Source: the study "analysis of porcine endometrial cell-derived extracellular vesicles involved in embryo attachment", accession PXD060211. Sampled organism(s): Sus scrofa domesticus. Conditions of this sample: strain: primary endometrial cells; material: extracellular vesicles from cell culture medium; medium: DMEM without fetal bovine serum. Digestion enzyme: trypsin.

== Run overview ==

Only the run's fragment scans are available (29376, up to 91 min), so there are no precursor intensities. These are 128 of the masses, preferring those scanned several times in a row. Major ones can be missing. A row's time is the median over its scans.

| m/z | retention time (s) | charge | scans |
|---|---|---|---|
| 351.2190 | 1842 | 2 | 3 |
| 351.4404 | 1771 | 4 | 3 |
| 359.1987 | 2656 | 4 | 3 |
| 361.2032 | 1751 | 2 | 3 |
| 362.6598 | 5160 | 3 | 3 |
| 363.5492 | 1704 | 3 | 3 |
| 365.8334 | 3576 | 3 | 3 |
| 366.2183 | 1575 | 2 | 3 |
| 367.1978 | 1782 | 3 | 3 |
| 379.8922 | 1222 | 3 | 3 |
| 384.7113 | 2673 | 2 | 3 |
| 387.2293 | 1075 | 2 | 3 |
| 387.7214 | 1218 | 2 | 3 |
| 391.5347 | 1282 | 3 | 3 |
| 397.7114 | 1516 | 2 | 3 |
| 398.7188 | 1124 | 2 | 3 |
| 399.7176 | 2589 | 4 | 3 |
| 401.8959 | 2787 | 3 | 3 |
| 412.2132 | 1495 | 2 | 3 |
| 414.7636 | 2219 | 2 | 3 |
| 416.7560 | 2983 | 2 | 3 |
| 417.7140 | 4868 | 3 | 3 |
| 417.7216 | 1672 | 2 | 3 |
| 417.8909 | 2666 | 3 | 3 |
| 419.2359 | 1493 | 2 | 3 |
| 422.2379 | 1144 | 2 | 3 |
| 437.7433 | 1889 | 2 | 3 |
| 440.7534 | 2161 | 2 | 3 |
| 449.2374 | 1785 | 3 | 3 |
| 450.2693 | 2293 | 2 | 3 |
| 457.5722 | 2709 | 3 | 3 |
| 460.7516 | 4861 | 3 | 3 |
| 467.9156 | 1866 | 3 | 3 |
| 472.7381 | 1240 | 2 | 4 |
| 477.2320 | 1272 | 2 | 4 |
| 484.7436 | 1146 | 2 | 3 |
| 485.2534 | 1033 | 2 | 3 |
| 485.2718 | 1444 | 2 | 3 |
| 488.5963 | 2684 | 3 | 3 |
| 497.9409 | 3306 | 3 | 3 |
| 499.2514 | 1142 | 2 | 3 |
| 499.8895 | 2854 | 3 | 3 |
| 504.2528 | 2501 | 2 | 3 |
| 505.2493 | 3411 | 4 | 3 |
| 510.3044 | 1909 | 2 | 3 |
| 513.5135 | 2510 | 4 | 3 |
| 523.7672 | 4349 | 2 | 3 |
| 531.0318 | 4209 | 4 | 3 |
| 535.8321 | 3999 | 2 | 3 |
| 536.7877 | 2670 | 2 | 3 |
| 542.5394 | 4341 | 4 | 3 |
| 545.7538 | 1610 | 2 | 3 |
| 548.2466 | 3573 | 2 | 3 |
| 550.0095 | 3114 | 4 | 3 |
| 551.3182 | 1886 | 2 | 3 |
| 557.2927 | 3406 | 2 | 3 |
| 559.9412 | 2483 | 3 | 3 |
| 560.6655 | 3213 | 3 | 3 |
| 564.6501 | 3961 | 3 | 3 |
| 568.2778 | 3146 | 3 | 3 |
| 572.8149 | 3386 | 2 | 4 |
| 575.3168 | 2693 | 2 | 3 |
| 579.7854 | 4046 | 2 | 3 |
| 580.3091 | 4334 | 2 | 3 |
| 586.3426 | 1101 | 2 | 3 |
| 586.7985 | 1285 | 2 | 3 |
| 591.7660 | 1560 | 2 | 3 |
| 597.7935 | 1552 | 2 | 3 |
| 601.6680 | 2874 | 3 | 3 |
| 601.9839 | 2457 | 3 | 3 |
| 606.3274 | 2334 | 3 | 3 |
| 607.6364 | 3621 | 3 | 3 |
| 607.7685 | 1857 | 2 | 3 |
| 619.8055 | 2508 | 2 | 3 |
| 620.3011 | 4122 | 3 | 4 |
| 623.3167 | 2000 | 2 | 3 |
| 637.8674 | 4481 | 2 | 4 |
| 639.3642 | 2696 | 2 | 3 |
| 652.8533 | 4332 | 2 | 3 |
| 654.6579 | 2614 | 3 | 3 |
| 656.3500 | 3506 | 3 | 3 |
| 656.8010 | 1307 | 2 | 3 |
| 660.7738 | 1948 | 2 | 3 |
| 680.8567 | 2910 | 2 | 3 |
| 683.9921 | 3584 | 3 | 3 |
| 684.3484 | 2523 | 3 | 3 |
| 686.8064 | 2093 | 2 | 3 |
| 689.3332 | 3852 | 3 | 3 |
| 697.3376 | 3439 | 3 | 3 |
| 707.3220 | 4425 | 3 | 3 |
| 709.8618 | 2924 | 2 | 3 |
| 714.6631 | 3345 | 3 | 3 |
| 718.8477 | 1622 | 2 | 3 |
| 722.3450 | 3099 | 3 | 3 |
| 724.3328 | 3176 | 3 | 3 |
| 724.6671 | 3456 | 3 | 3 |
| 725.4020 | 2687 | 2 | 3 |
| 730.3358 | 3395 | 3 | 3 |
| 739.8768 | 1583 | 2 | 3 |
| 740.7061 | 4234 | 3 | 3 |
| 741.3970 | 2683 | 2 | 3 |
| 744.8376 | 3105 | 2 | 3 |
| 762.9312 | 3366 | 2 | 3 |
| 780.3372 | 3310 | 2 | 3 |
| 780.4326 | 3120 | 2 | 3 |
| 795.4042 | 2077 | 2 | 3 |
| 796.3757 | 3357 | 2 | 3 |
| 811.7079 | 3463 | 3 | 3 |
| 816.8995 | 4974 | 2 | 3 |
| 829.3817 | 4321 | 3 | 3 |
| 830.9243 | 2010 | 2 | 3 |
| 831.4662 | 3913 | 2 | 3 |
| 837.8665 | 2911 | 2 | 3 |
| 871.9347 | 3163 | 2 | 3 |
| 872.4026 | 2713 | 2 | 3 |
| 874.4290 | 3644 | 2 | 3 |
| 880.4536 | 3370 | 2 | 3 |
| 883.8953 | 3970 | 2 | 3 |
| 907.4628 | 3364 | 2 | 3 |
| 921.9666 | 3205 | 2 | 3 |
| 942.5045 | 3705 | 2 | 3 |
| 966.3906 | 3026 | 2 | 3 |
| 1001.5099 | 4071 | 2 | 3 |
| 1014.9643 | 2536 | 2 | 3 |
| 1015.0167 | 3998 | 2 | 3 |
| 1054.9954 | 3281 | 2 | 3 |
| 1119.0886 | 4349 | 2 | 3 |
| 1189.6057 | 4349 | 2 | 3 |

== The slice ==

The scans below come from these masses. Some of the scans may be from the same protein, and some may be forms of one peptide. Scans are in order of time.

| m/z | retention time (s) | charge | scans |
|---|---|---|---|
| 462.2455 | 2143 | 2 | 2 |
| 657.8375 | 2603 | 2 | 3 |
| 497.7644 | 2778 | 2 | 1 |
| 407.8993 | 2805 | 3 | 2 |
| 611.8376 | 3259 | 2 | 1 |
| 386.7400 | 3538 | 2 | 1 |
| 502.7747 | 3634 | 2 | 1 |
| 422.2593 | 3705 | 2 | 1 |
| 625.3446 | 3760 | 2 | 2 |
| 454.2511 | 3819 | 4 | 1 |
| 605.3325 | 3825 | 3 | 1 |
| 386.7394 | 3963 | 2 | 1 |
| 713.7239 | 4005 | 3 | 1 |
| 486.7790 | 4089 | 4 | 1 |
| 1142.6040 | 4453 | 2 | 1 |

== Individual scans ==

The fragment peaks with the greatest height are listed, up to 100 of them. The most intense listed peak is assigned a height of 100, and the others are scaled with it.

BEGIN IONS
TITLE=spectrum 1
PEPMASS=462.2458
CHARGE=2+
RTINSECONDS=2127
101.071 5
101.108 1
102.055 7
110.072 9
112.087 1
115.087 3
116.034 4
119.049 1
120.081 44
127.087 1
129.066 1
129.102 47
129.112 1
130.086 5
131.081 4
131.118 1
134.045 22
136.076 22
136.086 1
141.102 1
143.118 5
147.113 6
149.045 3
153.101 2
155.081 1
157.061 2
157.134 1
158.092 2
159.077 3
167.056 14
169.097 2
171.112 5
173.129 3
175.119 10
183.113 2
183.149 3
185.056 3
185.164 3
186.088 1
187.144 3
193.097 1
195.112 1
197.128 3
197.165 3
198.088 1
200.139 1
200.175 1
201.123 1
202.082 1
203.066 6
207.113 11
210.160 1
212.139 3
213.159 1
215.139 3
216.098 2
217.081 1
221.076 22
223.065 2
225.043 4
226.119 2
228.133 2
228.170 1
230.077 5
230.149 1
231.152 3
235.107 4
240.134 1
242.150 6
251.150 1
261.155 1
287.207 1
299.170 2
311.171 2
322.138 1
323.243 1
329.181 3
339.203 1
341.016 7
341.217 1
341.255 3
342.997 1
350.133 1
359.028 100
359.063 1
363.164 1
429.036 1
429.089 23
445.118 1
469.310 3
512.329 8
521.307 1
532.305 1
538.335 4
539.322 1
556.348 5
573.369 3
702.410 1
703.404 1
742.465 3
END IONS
Interpretation: KVLQSFSD
Reliability: very strong, 98%
Other contenders: nothing close
Identified fragments:
mz,ion
101.07,Q immonium
101.11,a1
116.03,y1-H2O
120.08,F immonium
134.05,y1
200.18,a2
203.07,y2-H2O
210.16,b2-H2O
221.08,y2
228.17,b2
311.17,internal LQS-H2O
322.14,internal SFS
323.24,b3-H2O
329.18,internal LQS
341.22,internal VLQ
341.26,b3
350.13,y3-H2O
363.16,internal QSF
469.31,b4
538.34,b5-H2O
539.32,b5-NH3
556.35,b5
703.40,b6

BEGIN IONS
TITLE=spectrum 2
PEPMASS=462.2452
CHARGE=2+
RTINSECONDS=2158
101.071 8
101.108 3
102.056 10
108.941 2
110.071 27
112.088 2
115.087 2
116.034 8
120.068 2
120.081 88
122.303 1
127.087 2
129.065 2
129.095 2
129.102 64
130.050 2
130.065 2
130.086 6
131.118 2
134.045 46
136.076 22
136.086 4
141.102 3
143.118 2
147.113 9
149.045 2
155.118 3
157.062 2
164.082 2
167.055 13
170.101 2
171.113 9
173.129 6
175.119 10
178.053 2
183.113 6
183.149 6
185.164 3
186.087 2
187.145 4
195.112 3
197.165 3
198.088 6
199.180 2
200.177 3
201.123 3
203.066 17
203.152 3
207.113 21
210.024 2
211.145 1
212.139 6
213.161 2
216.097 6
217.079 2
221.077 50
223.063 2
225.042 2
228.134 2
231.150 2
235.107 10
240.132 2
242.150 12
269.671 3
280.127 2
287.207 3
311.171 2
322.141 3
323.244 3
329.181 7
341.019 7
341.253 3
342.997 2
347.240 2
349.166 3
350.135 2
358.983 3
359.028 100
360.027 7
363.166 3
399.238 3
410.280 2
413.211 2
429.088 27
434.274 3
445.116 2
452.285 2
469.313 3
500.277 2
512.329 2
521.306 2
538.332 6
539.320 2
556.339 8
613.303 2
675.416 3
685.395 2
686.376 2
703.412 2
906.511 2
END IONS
The same precursor as scan 1. Recurring here: that scan's b3, b4, b5, b6, y1 and y2.
Interpretation: KVLQSFSD
Reliability: very strong, 98%
Other contenders: nothing close
Identified fragments:
mz,ion
101.07,Q immonium
101.11,a1
116.03,y1-H2O
120.08,F immonium
134.05,y1
200.18,a2
203.07,y2-H2O
211.15,b2-NH3
221.08,y2
269.67,b5-H2O 2+
311.17,internal LQS-H2O
322.14,internal SFS
323.24,b3-H2O
329.18,internal LQS
341.25,b3
350.14,y3-H2O
363.17,internal QSF
452.29,b4-NH3
469.31,b4
538.33,b5-H2O
539.32,b5-NH3
556.34,b5
675.42,a6
685.40,b6-H2O
703.41,b6

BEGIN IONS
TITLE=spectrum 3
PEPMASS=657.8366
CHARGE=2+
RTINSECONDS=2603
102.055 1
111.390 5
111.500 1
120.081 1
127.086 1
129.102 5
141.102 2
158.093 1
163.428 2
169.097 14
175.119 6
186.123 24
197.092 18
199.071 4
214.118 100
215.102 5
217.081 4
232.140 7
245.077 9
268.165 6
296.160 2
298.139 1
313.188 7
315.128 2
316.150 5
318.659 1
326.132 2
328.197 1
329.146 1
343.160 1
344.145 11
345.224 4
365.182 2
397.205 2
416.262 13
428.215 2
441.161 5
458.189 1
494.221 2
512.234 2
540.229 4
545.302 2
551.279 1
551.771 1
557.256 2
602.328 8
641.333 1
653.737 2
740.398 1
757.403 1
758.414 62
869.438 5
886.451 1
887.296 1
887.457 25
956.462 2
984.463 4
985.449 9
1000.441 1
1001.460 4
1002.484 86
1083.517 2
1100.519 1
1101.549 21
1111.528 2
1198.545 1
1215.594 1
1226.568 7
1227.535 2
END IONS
Interpretation: VNVDEVGGEALGR
Reliability: very strong, 99%
Other contenders: nothing close
Identified fragments:
mz,ion
102.06,E immonium
158.09,y1-NH3
175.12,y1
186.12,a2
197.09,b2-NH3
214.12,b2
215.10,internal VD
217.08,internal DE-CO
232.14,y2
245.08,internal DE
296.16,b3-NH3
313.19,b3
315.13,internal GGEA
326.13,internal VDE-H2O
328.20,y3-NH3
329.15,internal NVD
343.16,internal EVGG
344.15,internal VDE
345.22,y3
416.26,y4
428.22,b4
458.19,internal NVDE
540.23,b5-NH3
545.30,y5
551.28,y11 2+
557.26,b5
602.33,y6
641.33,y7-H2O
740.40,y8-H2O
758.41,y8
887.46,y9
985.45,y10-NH3
1002.48,y10
1101.55,y11
1215.59,y12

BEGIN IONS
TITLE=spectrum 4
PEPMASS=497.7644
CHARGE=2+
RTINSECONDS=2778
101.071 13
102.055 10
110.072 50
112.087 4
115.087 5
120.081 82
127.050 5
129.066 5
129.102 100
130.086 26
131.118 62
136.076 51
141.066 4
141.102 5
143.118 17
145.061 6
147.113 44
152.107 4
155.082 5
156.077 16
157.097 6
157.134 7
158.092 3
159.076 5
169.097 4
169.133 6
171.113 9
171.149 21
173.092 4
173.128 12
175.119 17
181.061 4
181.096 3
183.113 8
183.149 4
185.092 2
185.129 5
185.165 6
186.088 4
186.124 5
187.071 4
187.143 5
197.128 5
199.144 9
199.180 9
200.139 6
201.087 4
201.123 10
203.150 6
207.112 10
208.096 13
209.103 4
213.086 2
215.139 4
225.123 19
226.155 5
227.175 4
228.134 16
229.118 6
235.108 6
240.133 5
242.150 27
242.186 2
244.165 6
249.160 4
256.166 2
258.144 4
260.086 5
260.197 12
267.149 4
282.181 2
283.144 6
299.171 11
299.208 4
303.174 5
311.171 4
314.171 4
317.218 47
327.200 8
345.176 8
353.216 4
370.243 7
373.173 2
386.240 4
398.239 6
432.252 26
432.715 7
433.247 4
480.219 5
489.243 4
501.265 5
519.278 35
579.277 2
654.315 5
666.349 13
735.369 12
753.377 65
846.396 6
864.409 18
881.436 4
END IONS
Interpretation: LQSFSDGLK
Reliability: very strong, 99%
Other contenders: nothing close
Identified fragments:
mz,ion
101.07,Q immonium
120.08,F immonium
129.10,y1-H2O
130.09,y1-NH3
147.11,y1
225.12,b2-NH3
242.15,b2
242.19,y2-H2O
260.09,internal SDG
260.20,y2
299.21,y3-H2O
311.17,b3-H2O
317.22,y3
373.17,internal SDGL
501.27,y5-H2O
519.28,y5
666.35,y6
735.37,y7-H2O
753.38,y7
864.41,y8-NH3
881.44,y8

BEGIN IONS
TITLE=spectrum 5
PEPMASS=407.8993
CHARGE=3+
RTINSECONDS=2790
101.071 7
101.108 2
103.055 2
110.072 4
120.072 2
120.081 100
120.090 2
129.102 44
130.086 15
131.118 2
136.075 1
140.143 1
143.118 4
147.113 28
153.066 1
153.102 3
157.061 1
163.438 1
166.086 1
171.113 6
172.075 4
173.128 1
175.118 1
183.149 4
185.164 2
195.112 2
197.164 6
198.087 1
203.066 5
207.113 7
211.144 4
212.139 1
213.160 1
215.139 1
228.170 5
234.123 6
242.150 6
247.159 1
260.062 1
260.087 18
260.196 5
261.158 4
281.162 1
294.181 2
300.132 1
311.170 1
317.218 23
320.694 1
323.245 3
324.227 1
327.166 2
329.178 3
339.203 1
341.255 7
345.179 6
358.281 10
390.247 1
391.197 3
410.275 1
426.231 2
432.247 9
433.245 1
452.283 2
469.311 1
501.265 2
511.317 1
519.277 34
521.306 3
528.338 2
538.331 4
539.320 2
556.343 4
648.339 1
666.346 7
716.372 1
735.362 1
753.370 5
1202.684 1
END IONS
Against scan 4, the neutral mass is about 227.16 Da heavier. Shared peaks include scan 4's y1, y2, y3, y5, y6 and y7. Moved by the same mass: that scan's b2 to 469.31 (b4 here).
Interpretation: KVLQSFSDGLK
Reliability: very strong, 99%
Other contenders: nothing close
Identified fragments:
mz,ion
101.07,Q immonium
101.11,a1
120.08,F immonium
129.10,y1-H2O
130.09,y1-NH3
143.12,internal GL-CO
147.11,y1
171.11,internal GL
185.16,internal VL-CO
203.07,internal SD
211.14,b2-NH3
213.16,internal VL
228.17,b2
242.15,internal LQ
260.09,internal SDG
260.20,y2
317.22,y3
323.25,b3-H2O
324.23,b3-NH3
341.26,b3
432.25,y4
452.28,b4-NH3
469.31,b4
501.27,y5-H2O
519.28,y5
538.33,b5-H2O
539.32,b5-NH3
556.34,b5
648.34,y6-H2O
666.35,y6
735.36,y7-H2O
753.37,y7

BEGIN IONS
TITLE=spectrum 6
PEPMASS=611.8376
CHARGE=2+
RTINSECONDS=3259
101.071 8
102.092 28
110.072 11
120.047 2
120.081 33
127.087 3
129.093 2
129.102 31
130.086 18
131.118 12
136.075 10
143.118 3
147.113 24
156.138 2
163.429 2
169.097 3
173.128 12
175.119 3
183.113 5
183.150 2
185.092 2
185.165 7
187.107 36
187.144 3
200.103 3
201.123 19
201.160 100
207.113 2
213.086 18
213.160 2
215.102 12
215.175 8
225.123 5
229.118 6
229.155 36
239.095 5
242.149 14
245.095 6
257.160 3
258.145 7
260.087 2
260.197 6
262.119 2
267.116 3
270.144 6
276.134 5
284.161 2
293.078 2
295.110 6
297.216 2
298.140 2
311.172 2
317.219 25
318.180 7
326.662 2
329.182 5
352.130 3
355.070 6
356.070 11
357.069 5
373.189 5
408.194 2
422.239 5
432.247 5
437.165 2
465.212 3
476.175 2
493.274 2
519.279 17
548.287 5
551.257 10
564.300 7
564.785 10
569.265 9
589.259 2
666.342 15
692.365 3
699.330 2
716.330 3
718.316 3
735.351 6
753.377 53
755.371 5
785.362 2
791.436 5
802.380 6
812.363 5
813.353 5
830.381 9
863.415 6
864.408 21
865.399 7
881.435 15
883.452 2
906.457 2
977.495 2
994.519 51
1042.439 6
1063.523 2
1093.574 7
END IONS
Interpretation: no peptide assigned

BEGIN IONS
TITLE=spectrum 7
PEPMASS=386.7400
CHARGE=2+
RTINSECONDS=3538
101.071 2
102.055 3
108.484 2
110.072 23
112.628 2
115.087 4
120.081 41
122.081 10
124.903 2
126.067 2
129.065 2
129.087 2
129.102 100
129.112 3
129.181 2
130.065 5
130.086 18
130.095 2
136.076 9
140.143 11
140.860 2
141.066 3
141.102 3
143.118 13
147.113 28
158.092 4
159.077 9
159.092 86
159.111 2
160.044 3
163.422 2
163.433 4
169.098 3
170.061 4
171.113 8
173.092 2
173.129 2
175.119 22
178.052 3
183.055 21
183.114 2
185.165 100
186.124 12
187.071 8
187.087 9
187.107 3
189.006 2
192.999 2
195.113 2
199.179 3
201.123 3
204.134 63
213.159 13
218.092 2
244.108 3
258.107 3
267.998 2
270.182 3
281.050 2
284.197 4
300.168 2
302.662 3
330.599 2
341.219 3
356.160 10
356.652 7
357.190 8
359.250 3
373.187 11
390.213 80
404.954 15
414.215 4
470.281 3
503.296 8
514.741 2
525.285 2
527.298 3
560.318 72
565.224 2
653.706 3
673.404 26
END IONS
Interpretation: VLGLWGK
Reliability: very strong, 99%
Other contenders: nothing close
Identified fragments:
mz,ion
129.10,y1-H2O
130.09,y1-NH3
143.12,internal LG-CO
147.11,y1
159.09,W immonium
171.11,internal LG
185.17,a2
186.12,y2-H2O
187.11,y2-NH3
204.13,y2
213.16,b2
244.11,internal WG
270.18,b3
284.20,internal LGL
300.17,internal LW
357.19,internal GLW
373.19,y3-NH3
390.21,y3
414.22,internal GLWG
503.30,y4
560.32,y5
673.40,y6

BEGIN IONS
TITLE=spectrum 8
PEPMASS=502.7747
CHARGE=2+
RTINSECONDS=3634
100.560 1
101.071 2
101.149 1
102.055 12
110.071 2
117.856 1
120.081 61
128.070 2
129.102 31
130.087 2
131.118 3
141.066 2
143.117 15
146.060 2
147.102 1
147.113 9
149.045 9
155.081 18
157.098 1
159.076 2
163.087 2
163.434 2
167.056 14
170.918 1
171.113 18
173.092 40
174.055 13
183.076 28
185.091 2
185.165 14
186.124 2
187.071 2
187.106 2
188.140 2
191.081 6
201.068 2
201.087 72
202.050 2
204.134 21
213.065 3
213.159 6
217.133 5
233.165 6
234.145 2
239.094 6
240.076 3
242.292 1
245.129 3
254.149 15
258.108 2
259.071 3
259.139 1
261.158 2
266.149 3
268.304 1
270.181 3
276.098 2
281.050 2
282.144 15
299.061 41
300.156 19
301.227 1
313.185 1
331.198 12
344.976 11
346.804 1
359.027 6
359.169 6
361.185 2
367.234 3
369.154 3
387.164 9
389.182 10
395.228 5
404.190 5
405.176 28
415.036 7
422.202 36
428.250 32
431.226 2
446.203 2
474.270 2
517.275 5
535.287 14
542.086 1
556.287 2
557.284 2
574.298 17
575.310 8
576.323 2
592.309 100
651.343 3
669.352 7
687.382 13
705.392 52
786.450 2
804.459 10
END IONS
Interpretation: EAVLGLW[+31.9898]GK
Reliability: strong, 90%
Other contenders: nothing close
Identified fragments:
mz,ion
102.06,a1
129.10,y1-H2O
130.09,y1-NH3
143.12,internal AV-CO
147.11,y1
171.11,internal AV
173.09,a2
183.08,b2-H2O
185.17,internal VL-CO
186.12,y2-H2O
187.11,y2-NH3
201.09,b2
204.13,y2
213.16,internal VL
270.18,internal VLG
276.10,internal W[+31.9898]G
282.14,b3-H2O
300.16,b3
389.18,internal GLW[+31.9898]
395.23,b4-H2O
404.19,y3-H2O
405.18,y3-NH3
422.20,y3
446.20,internal GLW[+31.9898]G
517.28,y4-H2O
535.29,y4
592.31,y5
705.39,y6
804.46,y7

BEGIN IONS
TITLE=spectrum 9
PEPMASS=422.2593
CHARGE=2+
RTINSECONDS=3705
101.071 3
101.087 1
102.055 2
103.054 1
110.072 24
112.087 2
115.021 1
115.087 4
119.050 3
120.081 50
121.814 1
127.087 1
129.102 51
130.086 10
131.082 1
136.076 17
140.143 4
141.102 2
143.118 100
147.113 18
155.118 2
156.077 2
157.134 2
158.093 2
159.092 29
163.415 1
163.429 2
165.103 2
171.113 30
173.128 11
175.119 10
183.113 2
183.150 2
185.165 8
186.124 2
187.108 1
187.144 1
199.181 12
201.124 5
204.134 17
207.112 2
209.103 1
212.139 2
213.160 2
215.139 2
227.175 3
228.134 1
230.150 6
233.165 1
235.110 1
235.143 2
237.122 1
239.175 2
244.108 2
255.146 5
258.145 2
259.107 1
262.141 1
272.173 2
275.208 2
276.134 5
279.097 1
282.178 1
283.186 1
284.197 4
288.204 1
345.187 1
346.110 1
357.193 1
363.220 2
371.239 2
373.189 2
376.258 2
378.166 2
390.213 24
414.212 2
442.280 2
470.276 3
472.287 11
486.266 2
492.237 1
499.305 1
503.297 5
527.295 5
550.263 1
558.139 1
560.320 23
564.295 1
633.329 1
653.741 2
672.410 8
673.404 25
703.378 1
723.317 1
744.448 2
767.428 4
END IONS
Compared with scan 7, this peptide measures about 71.04 Da heavier. Shared peaks include scan 7's y1, y2, y3, y4, y5 and y6. Shifted by that mass: scan 7's b2 to 284.20 (b3 here).
Interpretation: AVLGLWGK
Reliability: very strong, 99%
Other contenders: nothing close
Identified fragments:
mz,ion
129.10,y1-H2O
130.09,y1-NH3
143.12,a2
147.11,y1
159.09,W immonium
171.11,b2
185.17,internal VL-CO
186.12,y2-H2O
187.11,y2-NH3
204.13,y2
213.16,internal VL
244.11,internal WG
284.20,b3
357.19,internal GLW
373.19,y3-NH3
390.21,y3
414.21,internal GLWG
470.28,internal LGLW
486.27,y4-NH3
503.30,y4
560.32,y5
673.40,y6

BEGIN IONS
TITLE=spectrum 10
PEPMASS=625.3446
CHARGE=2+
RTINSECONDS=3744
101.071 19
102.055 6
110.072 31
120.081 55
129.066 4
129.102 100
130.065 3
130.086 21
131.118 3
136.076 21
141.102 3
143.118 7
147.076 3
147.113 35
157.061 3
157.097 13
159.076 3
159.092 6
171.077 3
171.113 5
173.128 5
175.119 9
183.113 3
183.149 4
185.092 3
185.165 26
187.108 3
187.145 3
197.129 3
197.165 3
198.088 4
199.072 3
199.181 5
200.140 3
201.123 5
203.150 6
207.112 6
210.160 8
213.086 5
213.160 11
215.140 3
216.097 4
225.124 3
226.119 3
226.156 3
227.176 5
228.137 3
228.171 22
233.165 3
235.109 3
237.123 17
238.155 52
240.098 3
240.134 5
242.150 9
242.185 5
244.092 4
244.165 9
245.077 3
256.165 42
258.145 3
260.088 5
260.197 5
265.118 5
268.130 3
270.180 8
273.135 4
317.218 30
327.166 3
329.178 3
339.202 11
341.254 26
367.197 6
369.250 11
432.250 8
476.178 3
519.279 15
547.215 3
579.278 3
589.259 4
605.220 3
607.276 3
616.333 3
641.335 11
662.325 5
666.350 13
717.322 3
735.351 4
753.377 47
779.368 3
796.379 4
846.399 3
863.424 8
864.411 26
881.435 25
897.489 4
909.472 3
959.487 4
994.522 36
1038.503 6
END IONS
Compared with scan 5, the neutral mass is about 28.00 Da heavier. The peaks in common include scan 5's y1, y2, y3, y4, y5, y6 and y7. Moved by the same mass: scan 5's b2 to 256.17, b3 to 369.25.
Interpretation: K[+27.9949]VLQSFSDGLK
Reliability: strong, 85%
Other contenders: anything else - very weak, 15%
Identified fragments:
mz,ion
101.07,Q immonium
120.08,F immonium
129.10,a1
130.09,y1-NH3
143.12,internal GL-CO
147.11,y1
171.11,internal GL
185.17,internal VL-CO
198.09,internal QS-H2O
207.11,internal SF-CO
213.16,internal VL
216.10,internal QS
228.17,a2
235.11,internal SF
238.16,b2-H2O
242.15,internal LQ
242.19,y2-H2O
256.17,b2
260.09,internal SDG
260.20,y2
317.22,y3
341.25,a3
369.25,b3
432.25,y4
519.28,y5
616.33,p-H2O 2+
666.35,y6
753.38,y7
863.42,y8-H2O
864.41,y8-NH3
881.44,y8
994.52,y9

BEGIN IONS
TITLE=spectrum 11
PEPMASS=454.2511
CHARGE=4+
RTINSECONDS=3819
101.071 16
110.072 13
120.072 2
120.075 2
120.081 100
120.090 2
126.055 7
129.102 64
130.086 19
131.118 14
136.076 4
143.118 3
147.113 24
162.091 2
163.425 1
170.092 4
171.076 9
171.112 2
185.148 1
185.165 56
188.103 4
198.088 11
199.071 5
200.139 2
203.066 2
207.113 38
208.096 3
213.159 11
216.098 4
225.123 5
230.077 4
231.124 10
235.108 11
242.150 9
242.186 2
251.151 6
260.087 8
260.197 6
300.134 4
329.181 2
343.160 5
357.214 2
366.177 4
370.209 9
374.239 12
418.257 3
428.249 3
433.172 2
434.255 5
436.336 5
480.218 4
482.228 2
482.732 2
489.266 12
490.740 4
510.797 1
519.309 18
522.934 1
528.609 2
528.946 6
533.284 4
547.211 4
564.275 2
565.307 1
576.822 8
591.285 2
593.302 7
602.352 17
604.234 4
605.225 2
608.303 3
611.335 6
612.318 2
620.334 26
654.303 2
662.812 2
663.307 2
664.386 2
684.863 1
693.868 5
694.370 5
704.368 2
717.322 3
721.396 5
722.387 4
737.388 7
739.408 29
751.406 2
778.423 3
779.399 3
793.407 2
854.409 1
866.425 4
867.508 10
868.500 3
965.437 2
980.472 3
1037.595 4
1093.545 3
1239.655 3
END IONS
Interpretation: VLQSFSDGLKHLDNLK
Reliability: very strong, 99%
Other contenders: nothing close
Identified fragments:
mz,ion
101.07,Q immonium
110.07,H immonium
120.08,F immonium
129.10,y1-H2O
130.09,y1-NH3
143.12,internal GL-CO
147.11,y1
171.11,internal GL
185.17,a2
188.10,internal QS-CO
198.09,internal QS-H2O
203.07,internal SD
207.11,internal SF-CO
213.16,b2
216.10,internal QS
230.08,internal DN
235.11,internal SF
242.15,internal LQ
242.19,y2-H2O
251.15,internal HL
260.09,internal SDG
260.20,y2
329.18,internal LQS
343.16,internal LDN
357.21,y3-NH3
366.18,internal HLD
370.21,y6 2+
374.24,y3
428.25,b4
434.26,y7 2+
480.22,internal HLDN
489.27,y4
510.80,y9-NH3 2+
519.31,y9 2+
576.82,y10 2+
602.35,y5
611.34,y11-H2O 2+
620.33,y11 2+
684.86,y12-H2O 2+
693.87,y12 2+
694.37,y12 2+ M+1
721.40,y6-H2O
722.39,y6-NH3
737.39,y13 2+
739.41,y6
867.51,y7

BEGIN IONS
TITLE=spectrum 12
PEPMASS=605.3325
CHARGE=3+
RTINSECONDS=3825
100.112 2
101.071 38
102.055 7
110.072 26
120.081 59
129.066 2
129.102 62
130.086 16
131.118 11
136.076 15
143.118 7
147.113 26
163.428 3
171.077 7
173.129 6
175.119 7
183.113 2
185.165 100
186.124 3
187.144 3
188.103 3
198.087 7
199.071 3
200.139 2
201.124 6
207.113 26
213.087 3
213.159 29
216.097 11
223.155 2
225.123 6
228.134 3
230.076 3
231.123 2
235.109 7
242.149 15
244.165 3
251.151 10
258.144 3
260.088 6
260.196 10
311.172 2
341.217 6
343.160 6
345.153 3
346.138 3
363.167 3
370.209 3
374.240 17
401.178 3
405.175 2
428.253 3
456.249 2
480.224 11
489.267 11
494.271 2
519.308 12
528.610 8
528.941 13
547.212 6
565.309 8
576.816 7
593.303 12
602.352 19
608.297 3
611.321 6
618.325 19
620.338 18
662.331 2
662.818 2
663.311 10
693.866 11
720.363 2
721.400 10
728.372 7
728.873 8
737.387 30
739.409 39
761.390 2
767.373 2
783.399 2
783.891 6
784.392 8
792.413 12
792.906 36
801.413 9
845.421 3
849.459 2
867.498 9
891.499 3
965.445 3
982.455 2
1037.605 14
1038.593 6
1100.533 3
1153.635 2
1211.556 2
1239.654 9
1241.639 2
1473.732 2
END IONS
Same neutral mass as scan 11, at another charge and at about the same time. The peaks in common include scan 11's y6, y6 2+, y7, y9 2+, y10 2+, y11 2+, y12 2+ and y13 2+.
Interpretation: VLQSFSDGLKHLDNLK
Reliability: very strong, 99%
Other contenders: nothing close
Identified fragments:
mz,ion
101.07,Q immonium
110.07,H immonium
120.08,F immonium
129.10,y1-H2O
130.09,y1-NH3
147.11,y1
185.17,a2
188.10,internal QS-CO
198.09,internal QS-H2O
200.14,internal NL-CO
207.11,internal SF-CO
213.16,b2
216.10,internal QS
223.16,internal HL-CO
228.13,internal NL
230.08,internal DN
235.11,internal SF
242.15,internal LQ
251.15,internal HL
260.09,internal SDG
260.20,y2
341.22,b3
343.16,internal LDN
345.15,internal QSF-H2O
363.17,internal QSF
370.21,y6 2+
374.24,y3
428.25,b4
489.27,y4
494.27,internal KHLD
519.31,y9 2+
576.82,y10 2+
602.35,y5
620.34,y11 2+
693.87,y12 2+
721.40,y6-H2O
728.37,y13-H2O 2+
728.87,y13-NH3 2+
737.39,y13 2+
739.41,y6
792.41,y14-H2O 2+
792.91,y14-NH3 2+
801.41,y14 2+
867.50,y7
1037.61,y9
1239.65,y11

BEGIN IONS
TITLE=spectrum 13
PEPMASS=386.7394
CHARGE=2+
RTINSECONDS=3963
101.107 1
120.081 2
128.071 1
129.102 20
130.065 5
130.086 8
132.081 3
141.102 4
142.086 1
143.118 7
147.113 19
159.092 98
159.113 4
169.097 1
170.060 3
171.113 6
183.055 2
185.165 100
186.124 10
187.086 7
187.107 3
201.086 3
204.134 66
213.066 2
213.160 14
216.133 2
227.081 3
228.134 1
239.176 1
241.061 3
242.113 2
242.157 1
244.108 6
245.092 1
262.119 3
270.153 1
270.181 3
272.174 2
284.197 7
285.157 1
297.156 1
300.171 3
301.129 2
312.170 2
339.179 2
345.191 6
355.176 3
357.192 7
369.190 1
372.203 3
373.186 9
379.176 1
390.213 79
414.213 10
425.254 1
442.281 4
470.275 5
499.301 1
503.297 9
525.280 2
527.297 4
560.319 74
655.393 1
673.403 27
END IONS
The same precursor as scan 7, but 7 min later. Shared peaks include scan 7's b2, b3, y1, y2, y3, y4, y5 and y6.
Interpretation: VLGLWGK
Reliability: very strong, 99%
Other contenders: nothing close
Identified fragments:
mz,ion
101.11,K immonium
129.10,y1-H2O
130.09,y1-NH3
143.12,internal LG-CO
147.11,y1
159.09,W immonium
171.11,internal LG
185.17,a2
186.12,y2-H2O
187.11,y2-NH3
204.13,y2
213.16,b2
244.11,internal WG
270.18,b3
272.17,internal LW-CO
284.20,internal LGL
300.17,internal LW
357.19,internal GLW
372.20,y3-H2O
373.19,y3-NH3
390.21,y3
414.21,internal GLWG
470.28,internal LGLW
503.30,y4
560.32,y5
673.40,y6

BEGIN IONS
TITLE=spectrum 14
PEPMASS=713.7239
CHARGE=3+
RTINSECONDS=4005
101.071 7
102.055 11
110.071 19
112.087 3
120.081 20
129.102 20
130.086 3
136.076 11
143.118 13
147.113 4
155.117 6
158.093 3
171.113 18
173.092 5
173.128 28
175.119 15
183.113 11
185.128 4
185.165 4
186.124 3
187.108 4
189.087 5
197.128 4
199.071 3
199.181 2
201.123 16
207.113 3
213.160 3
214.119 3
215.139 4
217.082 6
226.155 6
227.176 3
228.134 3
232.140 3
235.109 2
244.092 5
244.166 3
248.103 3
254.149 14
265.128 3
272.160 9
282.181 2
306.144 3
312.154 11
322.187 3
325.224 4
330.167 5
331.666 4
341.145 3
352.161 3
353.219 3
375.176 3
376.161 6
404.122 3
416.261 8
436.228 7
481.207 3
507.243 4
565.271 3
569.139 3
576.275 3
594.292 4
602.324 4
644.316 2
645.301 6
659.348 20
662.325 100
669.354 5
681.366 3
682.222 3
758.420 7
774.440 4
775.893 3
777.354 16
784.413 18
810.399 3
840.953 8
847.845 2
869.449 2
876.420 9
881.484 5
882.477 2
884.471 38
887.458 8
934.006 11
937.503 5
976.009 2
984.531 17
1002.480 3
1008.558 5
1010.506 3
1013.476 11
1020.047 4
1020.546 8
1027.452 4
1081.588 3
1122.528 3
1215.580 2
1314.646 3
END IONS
Compared with scan 3, this peptide measures about 824.49 Da heavier. Shared peaks include that scan's y1, y2, y4, y6, y8, y9 and y10.
Interpretation: AVLGLWGKVNVDEVGGEALGR
Reliability: strong, 90%
Other contenders: nothing close
Identified fragments:
mz,ion
102.06,E immonium
112.09,R-NH3 immonium
143.12,a2
158.09,y1-NH3
171.11,b2
175.12,y1
232.14,y2
416.26,y4
602.32,y6
659.35,y7
758.42,y8
869.45,y9-H2O
887.46,y9
1002.48,y10

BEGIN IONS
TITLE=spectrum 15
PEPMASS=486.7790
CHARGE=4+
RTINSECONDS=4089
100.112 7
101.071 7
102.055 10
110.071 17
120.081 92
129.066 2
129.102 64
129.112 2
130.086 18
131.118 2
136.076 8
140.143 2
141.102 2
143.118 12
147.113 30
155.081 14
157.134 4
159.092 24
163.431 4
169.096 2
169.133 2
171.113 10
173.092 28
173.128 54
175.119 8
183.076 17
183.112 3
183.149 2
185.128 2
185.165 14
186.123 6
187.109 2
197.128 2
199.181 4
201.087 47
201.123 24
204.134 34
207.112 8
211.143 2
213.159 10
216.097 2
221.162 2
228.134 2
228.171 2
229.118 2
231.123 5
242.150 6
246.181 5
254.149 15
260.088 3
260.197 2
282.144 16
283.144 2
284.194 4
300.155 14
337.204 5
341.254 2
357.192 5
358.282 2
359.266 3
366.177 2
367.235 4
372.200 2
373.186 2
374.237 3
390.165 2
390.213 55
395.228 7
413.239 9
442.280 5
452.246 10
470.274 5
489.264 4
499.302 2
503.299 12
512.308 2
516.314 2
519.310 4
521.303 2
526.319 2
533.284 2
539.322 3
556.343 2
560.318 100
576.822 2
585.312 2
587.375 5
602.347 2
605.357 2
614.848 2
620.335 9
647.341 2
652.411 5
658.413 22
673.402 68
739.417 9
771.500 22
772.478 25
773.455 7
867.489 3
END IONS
Interpretation: KVLQSFSDGLKHLDNLK at M+2
Reliability: very strong, 99%
Other contenders: nothing close
Identified fragments:
mz,ion
101.07,Q immonium
110.07,H immonium
120.08,F immonium
129.10,y1-H2O
130.09,y1-NH3
147.11,y1
211.14,b2-NH3
228.17,b2
260.20,y2
341.25,b3
374.24,y3
489.26,y4
519.31,y9 2+
539.32,b5-NH3
556.34,b5
576.82,y10 2+
602.35,y5
620.34,y11 2+
739.42,y6
867.49,y7

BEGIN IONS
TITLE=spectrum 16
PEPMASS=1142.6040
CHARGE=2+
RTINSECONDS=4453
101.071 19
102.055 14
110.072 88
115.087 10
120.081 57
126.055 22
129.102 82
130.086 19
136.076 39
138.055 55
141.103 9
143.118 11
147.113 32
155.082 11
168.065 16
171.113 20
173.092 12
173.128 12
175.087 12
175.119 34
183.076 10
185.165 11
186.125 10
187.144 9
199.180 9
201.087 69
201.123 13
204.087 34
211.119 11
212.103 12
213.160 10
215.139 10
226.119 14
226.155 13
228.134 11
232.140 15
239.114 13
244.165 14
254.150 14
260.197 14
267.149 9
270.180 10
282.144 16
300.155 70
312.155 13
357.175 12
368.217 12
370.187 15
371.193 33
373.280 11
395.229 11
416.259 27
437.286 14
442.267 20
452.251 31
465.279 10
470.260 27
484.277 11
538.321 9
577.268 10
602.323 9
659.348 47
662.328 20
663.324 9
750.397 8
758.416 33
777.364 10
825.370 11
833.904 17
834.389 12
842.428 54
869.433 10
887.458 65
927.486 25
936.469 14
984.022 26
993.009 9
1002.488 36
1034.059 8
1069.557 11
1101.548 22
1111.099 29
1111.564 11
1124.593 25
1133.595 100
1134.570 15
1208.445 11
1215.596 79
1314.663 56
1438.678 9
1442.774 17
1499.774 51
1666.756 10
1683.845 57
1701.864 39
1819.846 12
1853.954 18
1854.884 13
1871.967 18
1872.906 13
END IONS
Compared with scan 14, this peptide measures about 145.04 Da heavier. The peaks in common include that scan's y1, y2, y4, y6, y7, y8, y9 and y10.
Interpretation: EAVLGLW[+15.9949]GKVNVDEVGGEALGR
Reliability: strong, 90%
Other contenders: nothing close
Identified fragments:
mz,ion
102.06,a1
143.12,internal AV-CO
171.11,internal AV
173.09,a2
175.12,y1
183.08,b2-H2O
185.17,internal VL-CO
186.13,internal GK
201.09,b2
213.16,internal VL
232.14,y2
270.18,internal VLG
282.14,b3-H2O
300.16,b3
371.19,internal GEAL
395.23,b4-H2O
416.26,y4
442.27,a5
452.25,b5-H2O
470.26,b5
602.32,y6
659.35,y7
750.40,y15 2+
758.42,y8
842.43,b8
869.43,y9-H2O
887.46,y9
927.49,y18-H2O 2+
936.47,y18 2+
984.02,y19-H2O 2+
993.01,y19 2+
1002.49,y10
1034.06,y20-NH3 2+
1069.56,y21-NH3 2+
1101.55,y11
1133.60,p-H2O 2+
1215.60,y12
1314.66,y13
1442.77,y14
1499.77,y15
1683.85,y16-H2O
1701.86,y16
1853.95,y18-H2O
1871.97,y18

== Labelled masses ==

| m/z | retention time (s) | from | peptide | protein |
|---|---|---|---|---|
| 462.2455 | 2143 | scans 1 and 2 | KVLQSFSD | HBB (or a close relative) |
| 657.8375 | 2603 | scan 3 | VNVDEVGGEALGR | HBB (or a close relative) |
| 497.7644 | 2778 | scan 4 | LQSFSDGLK | HBB (or a close relative) |
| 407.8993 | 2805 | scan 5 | KVLQSFSDGLK | HBB (or a close relative) |
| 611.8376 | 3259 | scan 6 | no label | - |
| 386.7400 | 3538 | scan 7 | VLGLWGK | HBB (or a close relative) |
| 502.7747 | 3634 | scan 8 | EAVLGLW[+31.9898]GK | HBB (or a close relative) |
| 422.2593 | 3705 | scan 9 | AVLGLWGK | HBB (or a close relative) |
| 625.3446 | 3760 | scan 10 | K[+27.9949]VLQSFSDGLK | HBB (or a close relative) |
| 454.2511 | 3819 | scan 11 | VLQSFSDGLKHLDNLK | HBB (or a close relative) |
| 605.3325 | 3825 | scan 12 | VLQSFSDGLKHLDNLK | HBB (or a close relative) |
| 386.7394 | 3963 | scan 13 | VLGLWGK | HBB (or a close relative) |
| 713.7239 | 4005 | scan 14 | AVLGLWGKVNVDEVGGEALGR | HBB (or a close relative) |
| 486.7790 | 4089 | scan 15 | KVLQSFSDGLKHLDNLK at M+2 | HBB (or a close relative) |
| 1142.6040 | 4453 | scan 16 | EAVLGLW[+15.9949]GKVNVDEVGGEALGR | HBB (or a close relative) |

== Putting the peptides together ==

- Scans 1, 2, 3, 4, 5, 7, 8, 9, 10, 11, 12, 13, 14, 15 and 16: 11 peptides of Hemoglobin subunit beta (HBB, P02067). These scans cover residues 10-31 and 67-83 of its 147 residues.